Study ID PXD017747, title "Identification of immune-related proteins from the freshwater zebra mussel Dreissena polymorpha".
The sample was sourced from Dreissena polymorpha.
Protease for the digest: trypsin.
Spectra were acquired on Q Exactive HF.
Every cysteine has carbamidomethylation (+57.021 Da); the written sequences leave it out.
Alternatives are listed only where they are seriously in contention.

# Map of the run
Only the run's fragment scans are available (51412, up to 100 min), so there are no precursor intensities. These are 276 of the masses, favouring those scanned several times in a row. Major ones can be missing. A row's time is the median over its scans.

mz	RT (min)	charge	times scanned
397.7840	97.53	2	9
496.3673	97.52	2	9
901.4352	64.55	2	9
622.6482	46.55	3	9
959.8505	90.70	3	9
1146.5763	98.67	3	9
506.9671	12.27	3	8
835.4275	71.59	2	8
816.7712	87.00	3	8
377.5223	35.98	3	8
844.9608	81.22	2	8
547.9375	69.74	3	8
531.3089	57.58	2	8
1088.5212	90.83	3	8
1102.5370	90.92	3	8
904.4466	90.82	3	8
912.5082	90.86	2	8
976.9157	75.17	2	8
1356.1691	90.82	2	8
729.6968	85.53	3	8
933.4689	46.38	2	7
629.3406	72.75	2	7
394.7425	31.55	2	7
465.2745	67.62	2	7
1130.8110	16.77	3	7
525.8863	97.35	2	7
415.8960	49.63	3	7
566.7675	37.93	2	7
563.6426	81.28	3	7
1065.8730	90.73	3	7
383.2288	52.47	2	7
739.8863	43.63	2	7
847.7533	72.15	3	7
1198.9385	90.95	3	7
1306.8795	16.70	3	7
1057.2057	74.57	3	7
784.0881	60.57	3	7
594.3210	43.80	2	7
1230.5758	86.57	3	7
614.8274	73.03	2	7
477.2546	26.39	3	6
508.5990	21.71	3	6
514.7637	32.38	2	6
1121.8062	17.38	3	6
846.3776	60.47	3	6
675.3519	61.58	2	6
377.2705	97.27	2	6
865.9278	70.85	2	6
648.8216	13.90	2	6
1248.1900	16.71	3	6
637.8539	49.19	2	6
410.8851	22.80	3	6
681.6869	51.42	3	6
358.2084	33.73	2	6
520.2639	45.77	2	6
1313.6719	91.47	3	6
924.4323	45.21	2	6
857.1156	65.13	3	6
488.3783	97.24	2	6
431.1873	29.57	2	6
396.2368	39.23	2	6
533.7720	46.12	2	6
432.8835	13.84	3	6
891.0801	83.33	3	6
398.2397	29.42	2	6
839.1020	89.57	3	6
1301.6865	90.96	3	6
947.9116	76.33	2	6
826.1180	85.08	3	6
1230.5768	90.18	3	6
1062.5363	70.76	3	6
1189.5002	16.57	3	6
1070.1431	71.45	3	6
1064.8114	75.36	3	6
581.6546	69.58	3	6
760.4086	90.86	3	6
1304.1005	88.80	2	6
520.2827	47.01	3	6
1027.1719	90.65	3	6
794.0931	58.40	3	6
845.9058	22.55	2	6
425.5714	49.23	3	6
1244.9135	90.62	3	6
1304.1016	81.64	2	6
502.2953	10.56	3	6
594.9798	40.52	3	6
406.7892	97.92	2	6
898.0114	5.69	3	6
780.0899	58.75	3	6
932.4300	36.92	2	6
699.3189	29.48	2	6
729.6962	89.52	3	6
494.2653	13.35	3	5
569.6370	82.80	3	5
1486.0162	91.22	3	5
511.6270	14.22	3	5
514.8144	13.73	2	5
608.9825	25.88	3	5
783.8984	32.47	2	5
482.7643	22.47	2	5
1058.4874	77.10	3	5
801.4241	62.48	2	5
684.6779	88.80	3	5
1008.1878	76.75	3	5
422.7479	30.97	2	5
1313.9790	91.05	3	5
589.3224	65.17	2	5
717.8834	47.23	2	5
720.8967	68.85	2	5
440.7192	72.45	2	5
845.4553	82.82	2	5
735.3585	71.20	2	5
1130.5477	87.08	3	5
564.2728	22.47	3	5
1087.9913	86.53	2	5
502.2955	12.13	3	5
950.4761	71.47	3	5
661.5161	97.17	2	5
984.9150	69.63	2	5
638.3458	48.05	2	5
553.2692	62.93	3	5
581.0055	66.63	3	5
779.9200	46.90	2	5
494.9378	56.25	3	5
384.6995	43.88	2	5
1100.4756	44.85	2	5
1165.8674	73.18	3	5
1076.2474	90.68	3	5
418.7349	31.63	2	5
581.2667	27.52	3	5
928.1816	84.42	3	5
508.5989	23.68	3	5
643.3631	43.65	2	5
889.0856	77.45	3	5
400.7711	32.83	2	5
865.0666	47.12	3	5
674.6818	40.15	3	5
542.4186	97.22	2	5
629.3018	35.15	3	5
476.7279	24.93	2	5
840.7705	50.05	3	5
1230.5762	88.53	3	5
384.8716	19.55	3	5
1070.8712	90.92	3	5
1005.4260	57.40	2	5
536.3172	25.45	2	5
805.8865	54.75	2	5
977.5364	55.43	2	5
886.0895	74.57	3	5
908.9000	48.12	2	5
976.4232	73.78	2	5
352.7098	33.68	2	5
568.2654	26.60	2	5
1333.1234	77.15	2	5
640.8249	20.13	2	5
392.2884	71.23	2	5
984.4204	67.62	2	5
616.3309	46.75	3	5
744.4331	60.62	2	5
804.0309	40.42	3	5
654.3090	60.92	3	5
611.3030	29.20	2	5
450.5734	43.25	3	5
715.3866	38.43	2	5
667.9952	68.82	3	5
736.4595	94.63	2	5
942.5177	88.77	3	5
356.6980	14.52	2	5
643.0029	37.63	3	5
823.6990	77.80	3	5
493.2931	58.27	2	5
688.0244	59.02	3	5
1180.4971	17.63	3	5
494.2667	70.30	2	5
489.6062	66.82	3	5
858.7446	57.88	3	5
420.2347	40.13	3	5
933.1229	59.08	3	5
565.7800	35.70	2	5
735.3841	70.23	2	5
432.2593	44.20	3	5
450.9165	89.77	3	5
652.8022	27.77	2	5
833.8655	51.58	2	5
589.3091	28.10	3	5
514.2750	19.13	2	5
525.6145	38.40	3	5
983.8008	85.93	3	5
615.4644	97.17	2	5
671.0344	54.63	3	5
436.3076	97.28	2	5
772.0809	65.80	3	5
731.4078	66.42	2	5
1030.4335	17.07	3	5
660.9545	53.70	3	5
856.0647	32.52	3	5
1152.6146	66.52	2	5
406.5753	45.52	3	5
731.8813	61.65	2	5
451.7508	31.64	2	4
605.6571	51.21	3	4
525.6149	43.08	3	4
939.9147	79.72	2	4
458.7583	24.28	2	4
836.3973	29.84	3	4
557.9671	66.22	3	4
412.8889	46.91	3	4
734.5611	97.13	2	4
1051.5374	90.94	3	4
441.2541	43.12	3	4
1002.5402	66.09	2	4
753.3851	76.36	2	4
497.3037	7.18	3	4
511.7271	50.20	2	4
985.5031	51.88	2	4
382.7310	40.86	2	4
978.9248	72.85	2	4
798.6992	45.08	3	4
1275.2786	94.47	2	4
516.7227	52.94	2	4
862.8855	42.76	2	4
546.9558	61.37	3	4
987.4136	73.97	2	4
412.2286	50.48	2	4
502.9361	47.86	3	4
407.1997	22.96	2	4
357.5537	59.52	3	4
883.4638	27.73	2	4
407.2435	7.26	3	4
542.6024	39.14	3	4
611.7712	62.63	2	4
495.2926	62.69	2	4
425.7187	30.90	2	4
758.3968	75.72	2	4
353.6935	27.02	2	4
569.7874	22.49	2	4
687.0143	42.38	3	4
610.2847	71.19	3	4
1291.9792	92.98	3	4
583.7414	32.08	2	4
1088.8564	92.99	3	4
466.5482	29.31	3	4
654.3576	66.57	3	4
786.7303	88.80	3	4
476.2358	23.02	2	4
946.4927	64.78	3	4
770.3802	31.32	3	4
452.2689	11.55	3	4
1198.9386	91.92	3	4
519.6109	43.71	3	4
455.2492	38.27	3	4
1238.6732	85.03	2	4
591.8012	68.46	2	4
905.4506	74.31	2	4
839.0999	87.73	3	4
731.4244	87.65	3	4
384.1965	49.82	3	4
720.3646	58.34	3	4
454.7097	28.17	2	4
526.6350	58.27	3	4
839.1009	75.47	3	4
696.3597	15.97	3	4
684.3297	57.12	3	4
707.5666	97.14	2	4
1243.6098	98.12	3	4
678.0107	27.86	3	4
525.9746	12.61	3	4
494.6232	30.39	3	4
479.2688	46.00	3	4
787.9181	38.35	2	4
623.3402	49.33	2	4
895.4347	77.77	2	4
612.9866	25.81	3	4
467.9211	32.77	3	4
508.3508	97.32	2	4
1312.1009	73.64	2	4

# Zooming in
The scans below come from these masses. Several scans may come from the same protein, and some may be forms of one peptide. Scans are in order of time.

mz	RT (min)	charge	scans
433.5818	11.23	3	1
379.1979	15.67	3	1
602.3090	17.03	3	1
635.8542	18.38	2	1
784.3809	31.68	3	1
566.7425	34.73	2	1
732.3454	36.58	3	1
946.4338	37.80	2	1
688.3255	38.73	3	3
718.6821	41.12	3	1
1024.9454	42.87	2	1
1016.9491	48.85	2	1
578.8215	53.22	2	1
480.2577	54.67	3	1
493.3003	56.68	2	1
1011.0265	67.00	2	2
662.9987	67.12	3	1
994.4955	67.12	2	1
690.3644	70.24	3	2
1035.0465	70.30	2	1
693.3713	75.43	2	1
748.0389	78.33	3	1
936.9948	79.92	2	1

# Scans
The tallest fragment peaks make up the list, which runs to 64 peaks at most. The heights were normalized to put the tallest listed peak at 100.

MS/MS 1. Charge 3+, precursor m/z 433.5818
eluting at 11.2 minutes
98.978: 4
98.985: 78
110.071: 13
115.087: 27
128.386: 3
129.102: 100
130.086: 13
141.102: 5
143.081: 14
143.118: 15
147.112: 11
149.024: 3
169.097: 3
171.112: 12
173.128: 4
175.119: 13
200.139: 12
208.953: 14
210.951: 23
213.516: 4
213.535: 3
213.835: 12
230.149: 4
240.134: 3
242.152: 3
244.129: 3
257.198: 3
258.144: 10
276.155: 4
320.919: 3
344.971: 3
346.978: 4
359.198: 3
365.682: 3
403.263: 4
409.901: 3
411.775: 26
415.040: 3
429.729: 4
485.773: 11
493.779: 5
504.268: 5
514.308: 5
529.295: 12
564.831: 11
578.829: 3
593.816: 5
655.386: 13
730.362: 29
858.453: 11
Candidate: AAVAKKPEVEEK, confident, 99%
Ions assigned: a2+ (115.087), y1-H2O+ (129.102), y1-NH3+ (130.086), b2+ (143.081), y1+ (147.112), b3+ (242.152), y2-H2O+ (258.144), y2+ (276.155), y6++ (365.682), y11+++ (409.901), y7++ (429.729), y8++ (493.779), y4+ (504.268), y9++ (529.295), y10++ (578.829), y6+ (730.362), y7+ (858.453)

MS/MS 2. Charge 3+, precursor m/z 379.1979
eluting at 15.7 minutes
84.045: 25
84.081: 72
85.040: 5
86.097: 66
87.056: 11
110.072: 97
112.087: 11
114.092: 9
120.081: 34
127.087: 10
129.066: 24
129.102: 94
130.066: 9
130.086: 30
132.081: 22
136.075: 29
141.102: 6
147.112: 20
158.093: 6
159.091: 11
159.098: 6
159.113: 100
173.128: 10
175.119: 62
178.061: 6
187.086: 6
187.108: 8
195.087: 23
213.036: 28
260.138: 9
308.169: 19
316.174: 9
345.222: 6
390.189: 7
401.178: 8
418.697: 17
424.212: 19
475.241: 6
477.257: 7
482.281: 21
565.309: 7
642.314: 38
Candidate: SVIGHCHGIR, confident, 99%
Ions assigned: imm. L/I (86.097), imm. H (110.072), imm. R-NH3 (112.087), y1-NH3+ (158.093), a2+ (159.113), y1+ (175.119), b2+ (187.108), int. GH (195.087), int. IGH (308.169), y3+ (345.222), y6++ (390.189), y7++ (418.697), y8++ (475.241), y4+ (482.281), y5+ (642.314)

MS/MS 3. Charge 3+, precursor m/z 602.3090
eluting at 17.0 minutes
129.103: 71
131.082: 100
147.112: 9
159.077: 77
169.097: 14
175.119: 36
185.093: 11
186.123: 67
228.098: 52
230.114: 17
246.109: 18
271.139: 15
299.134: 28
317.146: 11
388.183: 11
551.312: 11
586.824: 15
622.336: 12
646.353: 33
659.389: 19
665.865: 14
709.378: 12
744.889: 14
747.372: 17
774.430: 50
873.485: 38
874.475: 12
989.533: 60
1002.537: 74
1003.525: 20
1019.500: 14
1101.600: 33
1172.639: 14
Candidate: SASAASSAAVEVDNNKKR, confident, 99%
Ions assigned: a2+ (131.082), b2+ (159.077), y1+ (175.119), b3-H2O+ (228.098), int. ASA (230.114), b3+ (246.109), b4-H2O+ (299.134), b4+ (317.146), b5+ (388.183), y9++ (551.312), y10++ (586.824), y11++ (622.336), y5+ (659.389), y12++ (665.865), y13++ (709.378), y14++ (744.889), y6+ (774.430), y7+ (873.485), y8+ (1002.537), y9+ (1101.600), y10+ (1172.639)

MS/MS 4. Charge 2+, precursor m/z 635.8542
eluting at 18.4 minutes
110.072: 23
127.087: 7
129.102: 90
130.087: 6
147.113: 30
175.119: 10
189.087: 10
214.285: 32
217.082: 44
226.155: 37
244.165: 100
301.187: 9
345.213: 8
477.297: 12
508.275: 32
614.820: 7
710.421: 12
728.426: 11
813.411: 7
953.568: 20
Candidate: SETPKQAAITPK, confident, 99%
Ions assigned: y1-H2O+ (129.102), y1-NH3+ (130.087), y1+ (147.113), a2+ (189.087), b2+ (217.082), y2-H2O+ (226.155), y2+ (244.165), y3+ (345.213), y9++ (477.297), y7-H2O+ (710.421), y7+ (728.426), b8+ (813.411), y9+ (953.568)

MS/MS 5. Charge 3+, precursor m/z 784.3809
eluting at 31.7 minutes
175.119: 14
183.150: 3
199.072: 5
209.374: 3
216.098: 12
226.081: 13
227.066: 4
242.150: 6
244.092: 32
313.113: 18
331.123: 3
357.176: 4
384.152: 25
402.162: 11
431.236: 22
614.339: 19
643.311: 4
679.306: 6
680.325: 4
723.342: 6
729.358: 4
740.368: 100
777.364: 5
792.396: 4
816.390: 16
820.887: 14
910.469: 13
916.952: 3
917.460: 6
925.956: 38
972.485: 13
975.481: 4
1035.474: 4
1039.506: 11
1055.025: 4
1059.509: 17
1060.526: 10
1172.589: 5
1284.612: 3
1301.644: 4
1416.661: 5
Candidate: NESAVPISHDELSGVSDSSHKR, confident, 99%
Ions assigned: y1+ (175.119), a2+ (216.098), b2-H2O+ (226.081), b2-NH3+ (227.066), b2+ (244.092), b3-H2O+ (313.113), b3+ (331.123), b4-H2O+ (384.152), b4+ (402.162), y5+ (614.339), int. PISHDE (679.306), y6+ (729.358), y14++ (777.364), y7+ (816.390), y15++ (820.887), y17-H2O++ (916.952), b9-H2O+ (917.460), y17++ (925.956), y9+ (972.485), y18++ (975.481), y10+ (1059.509), y11+ (1172.589), y12-NH3+ (1284.612), y12+ (1301.644), y13+ (1416.661)

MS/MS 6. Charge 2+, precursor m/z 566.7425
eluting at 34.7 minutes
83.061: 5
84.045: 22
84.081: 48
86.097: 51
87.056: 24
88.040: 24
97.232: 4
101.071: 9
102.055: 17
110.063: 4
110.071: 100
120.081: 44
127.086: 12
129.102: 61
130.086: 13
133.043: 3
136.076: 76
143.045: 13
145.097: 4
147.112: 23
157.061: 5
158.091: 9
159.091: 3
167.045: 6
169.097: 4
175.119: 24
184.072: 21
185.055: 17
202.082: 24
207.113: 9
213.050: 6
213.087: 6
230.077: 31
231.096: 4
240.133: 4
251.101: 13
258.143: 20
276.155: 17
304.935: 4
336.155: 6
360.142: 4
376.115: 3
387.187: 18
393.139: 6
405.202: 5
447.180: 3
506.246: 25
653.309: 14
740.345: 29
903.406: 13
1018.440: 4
Candidate: NDYSFTEEK, confident, 99%
Ions assigned: imm. E-H2O (84.045), imm. K-NH3 (84.081), a1+ (87.056), imm. D (88.040), imm. E (102.055), imm. F (120.081), y1-H2O+ (129.102), y1-NH3+ (130.086), imm. Y (136.076), y1+ (147.112), a2+ (202.082), b2-NH3+ (213.050), int. TE-H2O (213.087), b2+ (230.077), int. TE (231.096), int. YS (251.101), y2-H2O+ (258.143), y2+ (276.155), int. SFT (336.155), int. TEE (360.142), b3-NH3+ (376.115), y3-H2O+ (387.187), b3+ (393.139), y3+ (405.202), y4+ (506.246), y5+ (653.309), y6+ (740.345), y7+ (903.406), y8+ (1018.440)

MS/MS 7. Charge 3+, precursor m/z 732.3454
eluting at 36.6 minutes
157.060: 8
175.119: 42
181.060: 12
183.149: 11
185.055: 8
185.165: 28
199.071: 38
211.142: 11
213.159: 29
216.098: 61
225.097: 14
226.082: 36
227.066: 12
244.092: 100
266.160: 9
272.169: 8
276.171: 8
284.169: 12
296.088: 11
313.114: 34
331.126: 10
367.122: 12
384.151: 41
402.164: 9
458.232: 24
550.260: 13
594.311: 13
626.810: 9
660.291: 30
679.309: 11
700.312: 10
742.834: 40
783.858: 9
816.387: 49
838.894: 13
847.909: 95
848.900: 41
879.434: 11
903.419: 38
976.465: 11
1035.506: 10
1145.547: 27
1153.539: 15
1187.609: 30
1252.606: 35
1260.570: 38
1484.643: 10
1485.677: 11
Against scan 5, this peptide measures about 156.11 Da lighter. Recurring here: scan 5's b2+, b3+ and b4+. Shifted by that mass: scan 5's y5+ to 458.232 (y4+ here), y7+ to 660.291 (y6+ here), y9+ to 816.387 (y8+ here), y10+ to 903.419 (y9+ here), y12+ to 1145.547 (y11+ here).
Candidate: NESAVPISHDELSGVSDSSHK, confident, 99%
Ions assigned: int. PI-CO (183.149), int. PI (211.142), a2+ (216.098), int. SH (225.097), b2-H2O+ (226.082), b2-NH3+ (227.066), b2+ (244.092), y2-H2O+ (266.160), y2+ (284.169), b3-H2O+ (313.114), b3+ (331.126), b4-H2O+ (384.151), b4+ (402.164), y4+ (458.232), int. PISHD (550.260), y6+ (660.291), int. PISHDE (679.309), y14++ (742.834), y8+ (816.387), y16-H2O++ (838.894), y16++ (847.909), y9+ (903.419), y19++ (976.465), y11+ (1145.547), y12+ (1260.570), y14+ (1484.643)

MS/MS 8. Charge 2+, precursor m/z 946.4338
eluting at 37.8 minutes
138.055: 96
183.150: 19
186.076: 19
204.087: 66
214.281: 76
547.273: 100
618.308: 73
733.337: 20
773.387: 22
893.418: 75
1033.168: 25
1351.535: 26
Candidate: KVEAIDDDCLDAPSESK, fairly confident, 90%
Ions assigned: y5+ (547.273), y6+ (618.308), y7+ (733.337), y12+ (1351.535)

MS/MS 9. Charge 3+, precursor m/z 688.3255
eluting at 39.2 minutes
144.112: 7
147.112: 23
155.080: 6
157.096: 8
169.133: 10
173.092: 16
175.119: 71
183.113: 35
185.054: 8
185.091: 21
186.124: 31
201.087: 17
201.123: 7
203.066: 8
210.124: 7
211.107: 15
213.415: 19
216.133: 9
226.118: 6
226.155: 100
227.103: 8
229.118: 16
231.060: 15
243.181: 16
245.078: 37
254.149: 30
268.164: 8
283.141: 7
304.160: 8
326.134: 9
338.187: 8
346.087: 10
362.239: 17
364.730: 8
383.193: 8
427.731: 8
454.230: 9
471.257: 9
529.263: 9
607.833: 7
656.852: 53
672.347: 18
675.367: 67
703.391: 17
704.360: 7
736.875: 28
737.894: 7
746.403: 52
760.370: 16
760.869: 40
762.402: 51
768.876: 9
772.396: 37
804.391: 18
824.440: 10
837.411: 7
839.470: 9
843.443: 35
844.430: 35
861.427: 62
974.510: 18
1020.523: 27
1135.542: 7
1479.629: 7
Candidate: [+43.0058]-KVEAIDDDCLDAPSESKK, doubtful, 30% / K[+43.0058]VEAIDDDCLDAPSESKK, doubtful, 10% / none of these, tentative, 60%
Ions assigned under the best match: a1+ (144.112), y1+ (147.112), a2+ (243.181), b2-NH3+ (254.149), y6++ (338.187), int. DDD (346.087), y3+ (362.239), b3-NH3+ (383.193), b4-NH3+ (454.230), b4+ (471.257), int. PSESK (529.263), y6+ (675.367), y7+ (746.403), y8+ (861.427), y9+ (974.510), y13+ (1479.629)

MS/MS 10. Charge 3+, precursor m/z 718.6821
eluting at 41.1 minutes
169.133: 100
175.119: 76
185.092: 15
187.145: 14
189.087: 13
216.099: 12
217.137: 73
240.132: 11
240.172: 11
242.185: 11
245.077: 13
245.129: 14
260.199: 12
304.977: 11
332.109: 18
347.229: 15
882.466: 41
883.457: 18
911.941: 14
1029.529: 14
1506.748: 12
Candidate: IMSTGGTPDQHFPSDHVSIK, fairly confident, 90%
Ions assigned: int. TGG (216.099), a2+ (217.137), y2-H2O+ (242.185), b2+ (245.129), y2+ (260.199), y3+ (347.229), y8+ (882.466), y17++ (911.941), y9+ (1029.529), y13+ (1506.748)

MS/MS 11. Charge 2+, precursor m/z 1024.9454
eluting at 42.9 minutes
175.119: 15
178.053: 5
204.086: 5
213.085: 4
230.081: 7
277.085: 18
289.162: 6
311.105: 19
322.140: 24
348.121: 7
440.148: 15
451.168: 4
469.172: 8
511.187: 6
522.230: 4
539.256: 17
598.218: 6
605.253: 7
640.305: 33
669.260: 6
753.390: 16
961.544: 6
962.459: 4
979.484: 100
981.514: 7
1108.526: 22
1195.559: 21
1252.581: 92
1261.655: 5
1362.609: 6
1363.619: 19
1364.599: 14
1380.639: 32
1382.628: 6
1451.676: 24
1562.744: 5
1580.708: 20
Candidate: SAYM[+15.9949]EAQGSEPEITSYNR, confident, 99%
Ions assigned: y1+ (175.119), int. M[+15.9949]E (277.085), y2+ (289.162), int. YM[+15.9949] (311.105), b3+ (322.140), int. M[+15.9949]EA (348.121), int. YM[+15.9949]E (440.148), b4-H2O+ (451.168), b4+ (469.172), int. AYM[+15.9949]E (511.187), y4-NH3+ (522.230), y4+ (539.256), b5+ (598.218), b6-CH4SO+ (605.253), y5+ (640.305), b6+ (669.260), y6+ (753.390), y8-NH3+ (962.459), y8+ (979.484), y9+ (1108.526), y10+ (1195.559), y11+ (1252.581), y12-NH3+ (1363.619), y12+ (1380.639), y13+ (1451.676), y14+ (1580.708)

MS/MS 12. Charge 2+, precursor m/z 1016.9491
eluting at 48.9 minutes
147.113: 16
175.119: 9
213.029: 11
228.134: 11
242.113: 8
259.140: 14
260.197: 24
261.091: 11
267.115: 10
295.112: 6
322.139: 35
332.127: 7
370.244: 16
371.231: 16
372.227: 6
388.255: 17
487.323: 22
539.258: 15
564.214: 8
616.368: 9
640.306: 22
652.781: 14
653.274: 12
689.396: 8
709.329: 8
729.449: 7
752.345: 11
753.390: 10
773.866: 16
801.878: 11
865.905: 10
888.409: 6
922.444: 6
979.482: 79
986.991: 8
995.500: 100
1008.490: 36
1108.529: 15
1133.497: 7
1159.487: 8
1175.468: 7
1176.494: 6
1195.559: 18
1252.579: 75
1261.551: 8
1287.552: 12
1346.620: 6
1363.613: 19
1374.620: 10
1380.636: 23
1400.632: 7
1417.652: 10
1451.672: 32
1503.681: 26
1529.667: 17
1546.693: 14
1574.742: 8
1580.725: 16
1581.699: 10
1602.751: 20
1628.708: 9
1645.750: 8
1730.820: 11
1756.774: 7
Compared with scan 11, this peptide measures about 15.99 Da lighter. The peaks in common include that scan's y6+, y8+, y9+, y10+, y11+, y12+, y13+ and y14+.
Candidate: SAYMEAQGSEPEITSYNR, confident, 99%
Ions assigned: y1+ (175.119), b3+ (322.139), int. MEA (332.127), y4+ (539.258), b5-H2O+ (564.214), y5+ (640.306), y6+ (753.390), y8+ (979.482), y9+ (1108.529), y10+ (1195.559), y11+ (1252.579), y12-NH3+ (1363.613), y12+ (1380.636), y13+ (1451.672), y14+ (1580.725)

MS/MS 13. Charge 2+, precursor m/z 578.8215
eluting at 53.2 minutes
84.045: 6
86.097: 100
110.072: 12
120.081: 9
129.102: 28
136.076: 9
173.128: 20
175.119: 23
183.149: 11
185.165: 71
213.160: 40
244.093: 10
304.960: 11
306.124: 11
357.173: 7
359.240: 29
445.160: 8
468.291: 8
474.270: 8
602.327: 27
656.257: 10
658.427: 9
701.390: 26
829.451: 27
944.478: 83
Candidate: VLDQVQDALR, confident, 99%
Ions assigned: imm. Q-NH3 (84.045), imm. L/I (86.097), y1+ (175.119), a2+ (185.165), b2+ (213.160), int. DQ (244.093), y3+ (359.240), y4+ (474.270), y5+ (602.327), y6+ (701.390), y7+ (829.451), y8+ (944.478)

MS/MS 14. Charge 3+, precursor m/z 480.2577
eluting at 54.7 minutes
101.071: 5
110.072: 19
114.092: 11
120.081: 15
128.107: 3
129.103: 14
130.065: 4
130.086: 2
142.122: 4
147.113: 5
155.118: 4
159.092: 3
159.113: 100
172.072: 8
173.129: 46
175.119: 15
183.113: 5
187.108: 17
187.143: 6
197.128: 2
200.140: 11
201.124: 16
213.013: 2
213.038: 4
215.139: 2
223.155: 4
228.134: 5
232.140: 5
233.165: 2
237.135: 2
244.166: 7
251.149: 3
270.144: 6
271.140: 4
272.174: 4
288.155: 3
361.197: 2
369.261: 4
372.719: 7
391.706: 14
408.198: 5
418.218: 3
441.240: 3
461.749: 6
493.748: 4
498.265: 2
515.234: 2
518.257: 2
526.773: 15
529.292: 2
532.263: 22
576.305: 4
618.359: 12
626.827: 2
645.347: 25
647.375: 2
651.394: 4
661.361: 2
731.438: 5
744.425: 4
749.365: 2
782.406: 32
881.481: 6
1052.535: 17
Candidate: SVTVGNVHINWGR, confident, 99%
Ions assigned: imm. H (110.072), imm. W (159.092), a2+ (159.113), int. GN (172.072), int. VT-CO (173.129), y1+ (175.119), int. VT-H2O (183.113), b2+ (187.108), int. IN-CO (200.140), int. VT (201.124), int. HI-CO (223.155), int. IN (228.134), y2+ (232.140), int. VH (237.135), int. HI (251.149), b3-H2O+ (270.144), int. VGN (271.140), b3+ (288.155), y6++ (391.706), int. GNVH (408.198), y3+ (418.218), y7++ (441.240), y8++ (498.265), y4-NH3+ (515.234), y9-NH3++ (518.257), y9++ (526.773), y4+ (532.263), y10++ (576.305), y11++ (626.827), y5+ (645.347), y6+ (782.406), y7+ (881.481), y9+ (1052.535)

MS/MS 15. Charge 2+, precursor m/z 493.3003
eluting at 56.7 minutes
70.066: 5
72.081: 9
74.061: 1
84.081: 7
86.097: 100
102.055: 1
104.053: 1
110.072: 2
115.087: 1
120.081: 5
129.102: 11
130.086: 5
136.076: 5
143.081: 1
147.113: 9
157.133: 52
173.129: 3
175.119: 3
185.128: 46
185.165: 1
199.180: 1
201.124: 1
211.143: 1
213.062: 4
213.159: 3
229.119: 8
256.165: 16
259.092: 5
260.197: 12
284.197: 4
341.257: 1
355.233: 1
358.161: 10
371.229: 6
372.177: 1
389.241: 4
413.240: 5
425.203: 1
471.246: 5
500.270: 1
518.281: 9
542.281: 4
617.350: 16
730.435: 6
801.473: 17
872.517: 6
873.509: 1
Candidate: LAAIVEELK, confident, 99%
Ions assigned: imm. V (72.081), imm. K-NH3 (84.081), imm. L/I (86.097), imm. E (102.055), int. AA-CO (115.087), y1-H2O+ (129.102), y1-NH3+ (130.086), int. AA (143.081), y1+ (147.113), a2+ (157.133), b2+ (185.128), int. IV-CO (185.165), int. VE-CO (201.124), int. IV (213.159), int. VE (229.119), b3+ (256.165), int. EE (259.092), y2+ (260.197), int. AIV (284.197), int. AAIV (355.233), int. VEE (358.161), y3-H2O+ (371.229), int. EEL (372.177), y3+ (389.241), int. AIVE (413.240), int. IVEE (471.246), y4-H2O+ (500.270), y4+ (518.281), y5+ (617.350), y6+ (730.435), y7+ (801.473), y8+ (872.517)

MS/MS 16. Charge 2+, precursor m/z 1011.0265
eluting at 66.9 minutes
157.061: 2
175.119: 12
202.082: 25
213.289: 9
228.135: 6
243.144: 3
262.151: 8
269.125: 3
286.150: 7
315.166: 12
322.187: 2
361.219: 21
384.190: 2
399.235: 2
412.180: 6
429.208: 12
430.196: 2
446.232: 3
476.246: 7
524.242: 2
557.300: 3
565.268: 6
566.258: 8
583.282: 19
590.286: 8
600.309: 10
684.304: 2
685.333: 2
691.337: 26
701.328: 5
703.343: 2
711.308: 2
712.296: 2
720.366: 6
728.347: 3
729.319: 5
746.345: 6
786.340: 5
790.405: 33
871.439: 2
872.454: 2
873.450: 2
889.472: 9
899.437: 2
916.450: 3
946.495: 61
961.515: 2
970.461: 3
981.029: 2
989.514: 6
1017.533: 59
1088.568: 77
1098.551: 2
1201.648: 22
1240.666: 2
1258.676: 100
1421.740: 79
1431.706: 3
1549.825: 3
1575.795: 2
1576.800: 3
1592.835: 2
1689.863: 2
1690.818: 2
Candidate: unknown

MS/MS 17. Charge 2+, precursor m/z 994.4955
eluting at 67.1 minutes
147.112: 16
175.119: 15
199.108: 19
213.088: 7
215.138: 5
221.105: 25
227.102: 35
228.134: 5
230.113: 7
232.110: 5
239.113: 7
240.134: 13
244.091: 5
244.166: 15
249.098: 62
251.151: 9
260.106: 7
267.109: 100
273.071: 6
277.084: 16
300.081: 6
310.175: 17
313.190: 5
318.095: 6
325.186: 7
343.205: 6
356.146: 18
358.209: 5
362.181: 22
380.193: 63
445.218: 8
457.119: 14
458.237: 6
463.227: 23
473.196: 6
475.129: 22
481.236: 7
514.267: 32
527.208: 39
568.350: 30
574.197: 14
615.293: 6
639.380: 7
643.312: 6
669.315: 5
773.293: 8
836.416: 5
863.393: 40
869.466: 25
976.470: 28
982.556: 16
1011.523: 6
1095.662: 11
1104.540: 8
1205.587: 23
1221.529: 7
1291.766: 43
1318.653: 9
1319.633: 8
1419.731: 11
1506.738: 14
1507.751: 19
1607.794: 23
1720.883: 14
Candidate: EHLTSTLTQLGYEGFYK selected as M+1, confident, 99%
Ions assigned: y1+ (147.112), int. LT (215.138), int. TQ (230.113), a2+ (239.113), b2-H2O+ (249.098), int. HL (251.151), b2+ (267.109), y2+ (310.175), b3-H2O+ (362.181), b3+ (380.193), b4-H2O+ (463.227), b4+ (481.236), y4+ (514.267), y5+ (643.312), b6+ (669.315), y7+ (863.393), y8+ (976.470), b9+ (1011.523), y9+ (1104.540), y10+ (1205.587), y11+ (1318.653), y12+ (1419.731), y13+ (1506.738), y13+ 13C (1507.751), y14+ (1607.794), y15+ (1720.883)

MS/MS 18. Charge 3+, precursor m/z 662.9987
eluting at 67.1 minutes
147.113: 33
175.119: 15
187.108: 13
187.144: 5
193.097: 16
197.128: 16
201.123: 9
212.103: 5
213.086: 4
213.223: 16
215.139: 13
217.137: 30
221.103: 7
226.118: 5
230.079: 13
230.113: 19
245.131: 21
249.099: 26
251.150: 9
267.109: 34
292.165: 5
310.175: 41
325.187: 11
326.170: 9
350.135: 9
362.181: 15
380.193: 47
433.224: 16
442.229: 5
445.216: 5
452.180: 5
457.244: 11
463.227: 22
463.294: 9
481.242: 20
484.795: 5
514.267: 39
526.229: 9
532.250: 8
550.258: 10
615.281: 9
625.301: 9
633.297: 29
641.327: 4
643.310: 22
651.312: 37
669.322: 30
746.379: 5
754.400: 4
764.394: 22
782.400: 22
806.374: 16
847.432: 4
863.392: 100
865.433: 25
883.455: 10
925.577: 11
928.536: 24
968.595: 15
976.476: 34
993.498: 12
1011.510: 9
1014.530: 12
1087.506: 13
Candidate: EHLTSTLTQLGYEGFYK, confident, 99%
Ions assigned: y1+ (147.113), int. LT-CO (187.144), int. LT-H2O (197.128), int. TQ-H2O (212.103), int. LT (215.139), int. TQ (230.113), b2-H2O+ (249.099), int. HL (251.150), b2+ (267.109), y2-H2O+ (292.165), y2+ (310.175), int. GYE (350.135), b3-H2O+ (362.181), b3+ (380.193), b8-H2O++ (433.224), b8++ (442.229), y3+ (457.244), b4-H2O+ (463.227), b4+ (481.242), y4+ (514.267), b5-H2O+ (550.258), y5-H2O+ (625.301), a6+ (641.327), y5+ (643.310), b6-H2O+ (651.312), b6+ (669.322), b7-H2O+ (764.394), b7+ (782.400), y6+ (806.374), y7+ (863.392), b8-H2O+ (865.433), b8+ (883.455), y8+ (976.476), b9-H2O+ (993.498), b9+ (1011.510), y9-NH3+ (1087.506)

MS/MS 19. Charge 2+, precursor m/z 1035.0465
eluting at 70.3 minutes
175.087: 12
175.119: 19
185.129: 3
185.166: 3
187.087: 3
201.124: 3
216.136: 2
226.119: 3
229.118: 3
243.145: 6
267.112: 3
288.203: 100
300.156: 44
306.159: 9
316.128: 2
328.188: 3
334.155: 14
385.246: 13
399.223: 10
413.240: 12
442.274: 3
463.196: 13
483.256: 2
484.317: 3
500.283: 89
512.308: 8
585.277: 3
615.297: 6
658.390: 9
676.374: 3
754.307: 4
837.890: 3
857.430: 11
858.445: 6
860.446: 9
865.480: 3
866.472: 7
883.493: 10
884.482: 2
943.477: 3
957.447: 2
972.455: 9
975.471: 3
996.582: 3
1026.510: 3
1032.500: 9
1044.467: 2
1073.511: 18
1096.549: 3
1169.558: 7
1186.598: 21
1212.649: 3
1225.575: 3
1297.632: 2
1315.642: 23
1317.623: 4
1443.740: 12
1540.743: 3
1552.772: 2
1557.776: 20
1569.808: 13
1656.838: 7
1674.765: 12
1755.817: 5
Candidate: LADLVNKELTDEIDPDIR, confident, 99%
Ions assigned: y1+ (175.119), b2+ (185.129), int. DL-CO (201.124), int. DL (229.118), int. NK (243.145), y2+ (288.203), b3+ (300.156), int. DLV (328.188), a4+ (385.246), int. ADLV (399.223), b4+ (413.240), y4-NH3+ (483.256), y4+ (500.283), b5+ (512.308), y7+ (857.430), b8-H2O+ (865.480), b8-NH3+ (866.472), b8+ (883.493), y8+ (972.455), b9+ (996.582), y9+ (1073.511), y10-NH3+ (1169.558), y10+ (1186.598), b11+ (1212.649), y11-H2O+ (1297.632), y11+ (1315.642), y12+ (1443.740), y13-NH3+ (1540.743), b14-NH3+ (1552.772), y13+ (1557.776), b14+ (1569.808), y14+ (1656.838)
Looks chimeric with: FWEVISDEHGIDPTGSYHGDSDLQLER, 3+, precursor 1034.81. Ions: b2+ (334.155), b3+ (463.196), y5+ (658.390), y7+ (860.446), y8+ (975.471), y9+ (1032.500), y15+ (1674.765)

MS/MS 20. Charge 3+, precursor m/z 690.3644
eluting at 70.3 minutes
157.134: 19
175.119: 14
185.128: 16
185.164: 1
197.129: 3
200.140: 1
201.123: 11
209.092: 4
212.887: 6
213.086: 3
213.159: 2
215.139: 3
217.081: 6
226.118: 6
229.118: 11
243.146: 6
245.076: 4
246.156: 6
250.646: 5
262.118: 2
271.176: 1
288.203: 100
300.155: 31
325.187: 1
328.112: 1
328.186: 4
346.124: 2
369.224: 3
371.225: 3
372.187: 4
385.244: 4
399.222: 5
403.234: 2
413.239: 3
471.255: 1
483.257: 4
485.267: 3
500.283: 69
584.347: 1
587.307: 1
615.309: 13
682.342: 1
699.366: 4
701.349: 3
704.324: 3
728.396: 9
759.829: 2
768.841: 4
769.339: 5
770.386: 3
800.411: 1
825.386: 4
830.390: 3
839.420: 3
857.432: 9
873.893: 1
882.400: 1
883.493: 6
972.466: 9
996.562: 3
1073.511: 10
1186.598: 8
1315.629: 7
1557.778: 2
The same neutral mass as scan 19, in a different charge state and at about the same time. Recurring here: scan 19's y2+, y4+, y7+, y8+, y9+, y10+, y11+ and y13+.
Candidate: LADLVNKELTDEIDPDIR, confident, 99%
Ions assigned: a2+ (157.134), y1+ (175.119), b2+ (185.128), int. LV-CO (185.164), int. LT-H2O (197.129), int. DL-CO (201.123), int. DP (213.086), int. LV (213.159), int. LT (215.139), int. TD (217.081), int. DL (229.118), int. NK (243.146), int. DE (245.076), y4++ (250.646), y2-NH3+ (271.176), y2+ (288.203), b3+ (300.155), int. DPD (328.112), int. DLV (328.186), int. TDE (346.124), int. NKE (372.187), a4+ (385.244), int. ADLV (399.222), y3+ (403.234), b4+ (413.239), int. VNKE (471.255), y4-NH3+ (483.257), y4+ (500.283), y5+ (615.309), y6+ (728.396), y13-H2O++ (770.386), y7-H2O+ (839.420), y7+ (857.432), b8+ (883.493), y8+ (972.466), b9+ (996.562), y9+ (1073.511), y10+ (1186.598), y11+ (1315.629), y13+ (1557.778)

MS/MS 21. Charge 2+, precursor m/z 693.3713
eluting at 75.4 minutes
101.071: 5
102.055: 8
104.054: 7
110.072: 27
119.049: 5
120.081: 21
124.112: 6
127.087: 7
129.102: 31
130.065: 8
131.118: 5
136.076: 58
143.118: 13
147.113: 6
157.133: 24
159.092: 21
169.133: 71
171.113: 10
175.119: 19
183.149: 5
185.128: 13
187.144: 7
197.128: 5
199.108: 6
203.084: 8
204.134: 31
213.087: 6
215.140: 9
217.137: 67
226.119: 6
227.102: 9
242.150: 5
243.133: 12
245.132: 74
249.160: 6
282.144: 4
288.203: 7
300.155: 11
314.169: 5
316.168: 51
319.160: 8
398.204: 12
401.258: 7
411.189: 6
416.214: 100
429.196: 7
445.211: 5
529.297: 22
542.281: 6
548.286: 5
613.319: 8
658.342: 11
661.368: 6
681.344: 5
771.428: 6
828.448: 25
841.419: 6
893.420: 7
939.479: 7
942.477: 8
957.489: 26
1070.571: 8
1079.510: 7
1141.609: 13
Candidate: LMAIEGLELPDGK, confident, 99%
Ions assigned: imm. E (102.055), imm. M (104.054), y1-H2O+ (129.102), int. GL-CO (143.118), y1+ (147.113), int. AI-CO (157.133), int. GL (171.113), int. AI (185.128), int. MA (203.084), y2+ (204.134), int. PD (213.087), int. IE-CO (215.140), a2+ (217.137), int. IE (243.133), b2+ (245.132), int. IEG-H2O (282.144), int. IEG (300.155), int. AIE (314.169), b3+ (316.168), y3+ (319.160), y4-H2O+ (398.204), y4+ (416.214), int. EGLE (429.196), int. MAIE (445.211), y5+ (529.297), y6+ (658.342), y7+ (771.428), y8+ (828.448), y9-H2O+ (939.479), y9+ (957.489), y10+ (1070.571), y11+ (1141.609)

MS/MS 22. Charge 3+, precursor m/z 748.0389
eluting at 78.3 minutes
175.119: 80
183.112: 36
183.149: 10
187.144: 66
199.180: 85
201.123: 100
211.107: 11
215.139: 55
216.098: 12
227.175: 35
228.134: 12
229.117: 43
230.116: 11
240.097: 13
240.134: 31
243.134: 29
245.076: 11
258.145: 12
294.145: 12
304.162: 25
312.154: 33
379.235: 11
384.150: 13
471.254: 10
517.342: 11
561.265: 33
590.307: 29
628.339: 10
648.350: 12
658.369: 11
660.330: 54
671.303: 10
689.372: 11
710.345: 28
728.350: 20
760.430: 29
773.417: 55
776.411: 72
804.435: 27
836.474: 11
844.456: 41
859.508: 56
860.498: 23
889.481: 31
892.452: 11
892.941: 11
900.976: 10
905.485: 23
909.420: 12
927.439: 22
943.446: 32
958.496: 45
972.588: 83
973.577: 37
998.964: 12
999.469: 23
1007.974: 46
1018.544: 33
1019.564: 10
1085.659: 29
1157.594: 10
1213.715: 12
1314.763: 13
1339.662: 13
Candidate: EQSGLNVIEDAQNALVQEER, fairly confident, 90%
Ions assigned: y1+ (175.119), a2+ (230.116), b2-H2O+ (240.097), int. SGL-H2O (240.134), int. SGL (258.145), y2+ (304.162), b4-H2O+ (384.150), y4+ (561.265), y5+ (660.330), b7-H2O+ (710.345), y6+ (773.417), y7+ (844.456), y8+ (958.496), y10+ (1157.594)

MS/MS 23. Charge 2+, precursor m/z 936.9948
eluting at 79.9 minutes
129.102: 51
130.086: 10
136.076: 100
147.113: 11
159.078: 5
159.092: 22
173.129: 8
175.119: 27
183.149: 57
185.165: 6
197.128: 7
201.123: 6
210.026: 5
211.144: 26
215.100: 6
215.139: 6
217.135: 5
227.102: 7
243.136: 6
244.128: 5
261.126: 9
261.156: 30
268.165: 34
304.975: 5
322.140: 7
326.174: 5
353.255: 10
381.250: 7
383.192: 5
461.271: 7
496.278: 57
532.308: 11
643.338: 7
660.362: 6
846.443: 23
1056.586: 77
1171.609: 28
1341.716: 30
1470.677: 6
Candidate: SAYPLGLDPIWQASINK, confident, 99%
Ions assigned: y1-H2O+ (129.102), y1-NH3+ (130.086), imm. Y (136.076), y1+ (147.113), b2+ (159.078), imm. W (159.092), int. SI-CO (173.129), int. PL-CO (183.149), int. SI (201.123), int. PL (211.144), y2-NH3+ (244.128), y2+ (261.156), int. PLG (268.165), b3+ (322.140), int. LDP (326.174), int. PLGL (381.250), int. GLDP (383.192), y4+ (461.271), int. PLGLD (496.278), y5+ (532.308), y6-NH3+ (643.338), y6+ (660.362), y7+ (846.443), y9+ (1056.586), y10+ (1171.609), y12+ (1341.716)

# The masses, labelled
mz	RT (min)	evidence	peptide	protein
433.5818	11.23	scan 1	AAVAKKPEVEEK	Endonuclease/exonuclease/phosphatase domain-containing protein (A0A9D4D6V4)
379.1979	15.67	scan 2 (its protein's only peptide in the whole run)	SVIGHCHGIR	Inositol-1-monophosphatase (A0A9D4IDH3) (rests on one peptide)
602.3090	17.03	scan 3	SASAASSAAVEVDNNKKR	Endonuclease/exonuclease/phosphatase domain-containing protein (A0A9D4D6V4)
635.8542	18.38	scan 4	SETPKQAAITPK	Endonuclease/exonuclease/phosphatase domain-containing protein (A0A9D4D6V4)
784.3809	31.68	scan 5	NESAVPISHDELSGVSDSSHKR	Endonuclease/exonuclease/phosphatase domain-containing protein (A0A9D4D6V4)
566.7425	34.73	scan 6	NDYSFTEEK	Endonuclease/exonuclease/phosphatase domain-containing protein (A0A9D4D6V4)
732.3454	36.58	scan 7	NESAVPISHDELSGVSDSSHK	Endonuclease/exonuclease/phosphatase domain-containing protein (A0A9D4D6V4)
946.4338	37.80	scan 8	KVEAIDDDCLDAPSESK	Endonuclease/exonuclease/phosphatase domain-containing protein (A0A9D4D6V4)
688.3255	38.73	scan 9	[+43.0058]-KVEAIDDDCLDAPSESKK (only a guess)	Endonuclease/exonuclease/phosphatase domain-containing protein (A0A9D4D6V4), if the peptide is right
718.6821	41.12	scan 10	IMSTGGTPDQHFPSDHVSIK	Endonuclease/exonuclease/phosphatase domain-containing protein (A0A9D4D6V4)
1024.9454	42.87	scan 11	SAYM[+15.9949]EAQGSEPEITSYNR	Endonuclease/exonuclease/phosphatase domain-containing protein (A0A9D4D6V4)
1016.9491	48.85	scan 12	SAYMEAQGSEPEITSYNR	Endonuclease/exonuclease/phosphatase domain-containing protein (A0A9D4D6V4)
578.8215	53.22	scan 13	VLDQVQDALR	V-type proton ATPase subunit a (A0A9D4RD15)
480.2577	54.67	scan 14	SVTVGNVHINWGR	Endonuclease/exonuclease/phosphatase domain-containing protein (A0A9D4D6V4)
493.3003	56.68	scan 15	LAAIVEELK	Endonuclease/exonuclease/phosphatase domain-containing protein (A0A9D4D6V4)
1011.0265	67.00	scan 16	unknown	-
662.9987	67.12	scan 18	EHLTSTLTQLGYEGFYK	Endonuclease/exonuclease/phosphatase domain-containing protein (A0A9D4D6V4)
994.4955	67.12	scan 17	EHLTSTLTQLGYEGFYK selected as M+1	Endonuclease/exonuclease/phosphatase domain-containing protein (A0A9D4D6V4)
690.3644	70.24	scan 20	LADLVNKELTDEIDPDIR	Endonuclease/exonuclease/phosphatase domain-containing protein (A0A9D4D6V4)
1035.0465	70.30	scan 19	LADLVNKELTDEIDPDIR	Endonuclease/exonuclease/phosphatase domain-containing protein (A0A9D4D6V4)
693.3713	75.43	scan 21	LMAIEGLELPDGK	Endonuclease/exonuclease/phosphatase domain-containing protein (A0A9D4D6V4)
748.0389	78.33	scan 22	EQSGLNVIEDAQNALVQEER	V-type proton ATPase subunit a (A0A9D4RD15)
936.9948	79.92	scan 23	SAYPLGLDPIWQASINK	V-type proton ATPase subunit a (A0A9D4RD15)

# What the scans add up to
- Scans 1, 3, 4, 5, 6, 7, 8, 10, 11, 12, 14, 15, 17, 18, 19, 20 and 21: 14 peptides of Endonuclease/exonuclease/phosphatase domain-containing protein (DPMN_046475, A0A9D4D6V4). These scans cover residues 28-45, 76-87, 194-205, 600-638, 728-736, 744-752, 771-787, 817-834, 860-872, 933-945, 966-983 and 1013-1032 of its 1039 residues. Scan 9 may belong here too.
- Scans 13, 22 and 23: 3 peptides of V-type proton ATPase subunit a (DPMN_026949, A0A9D4RD15). These scans cover residues 141-160, 328-337 and 507-523 of its 886 residues.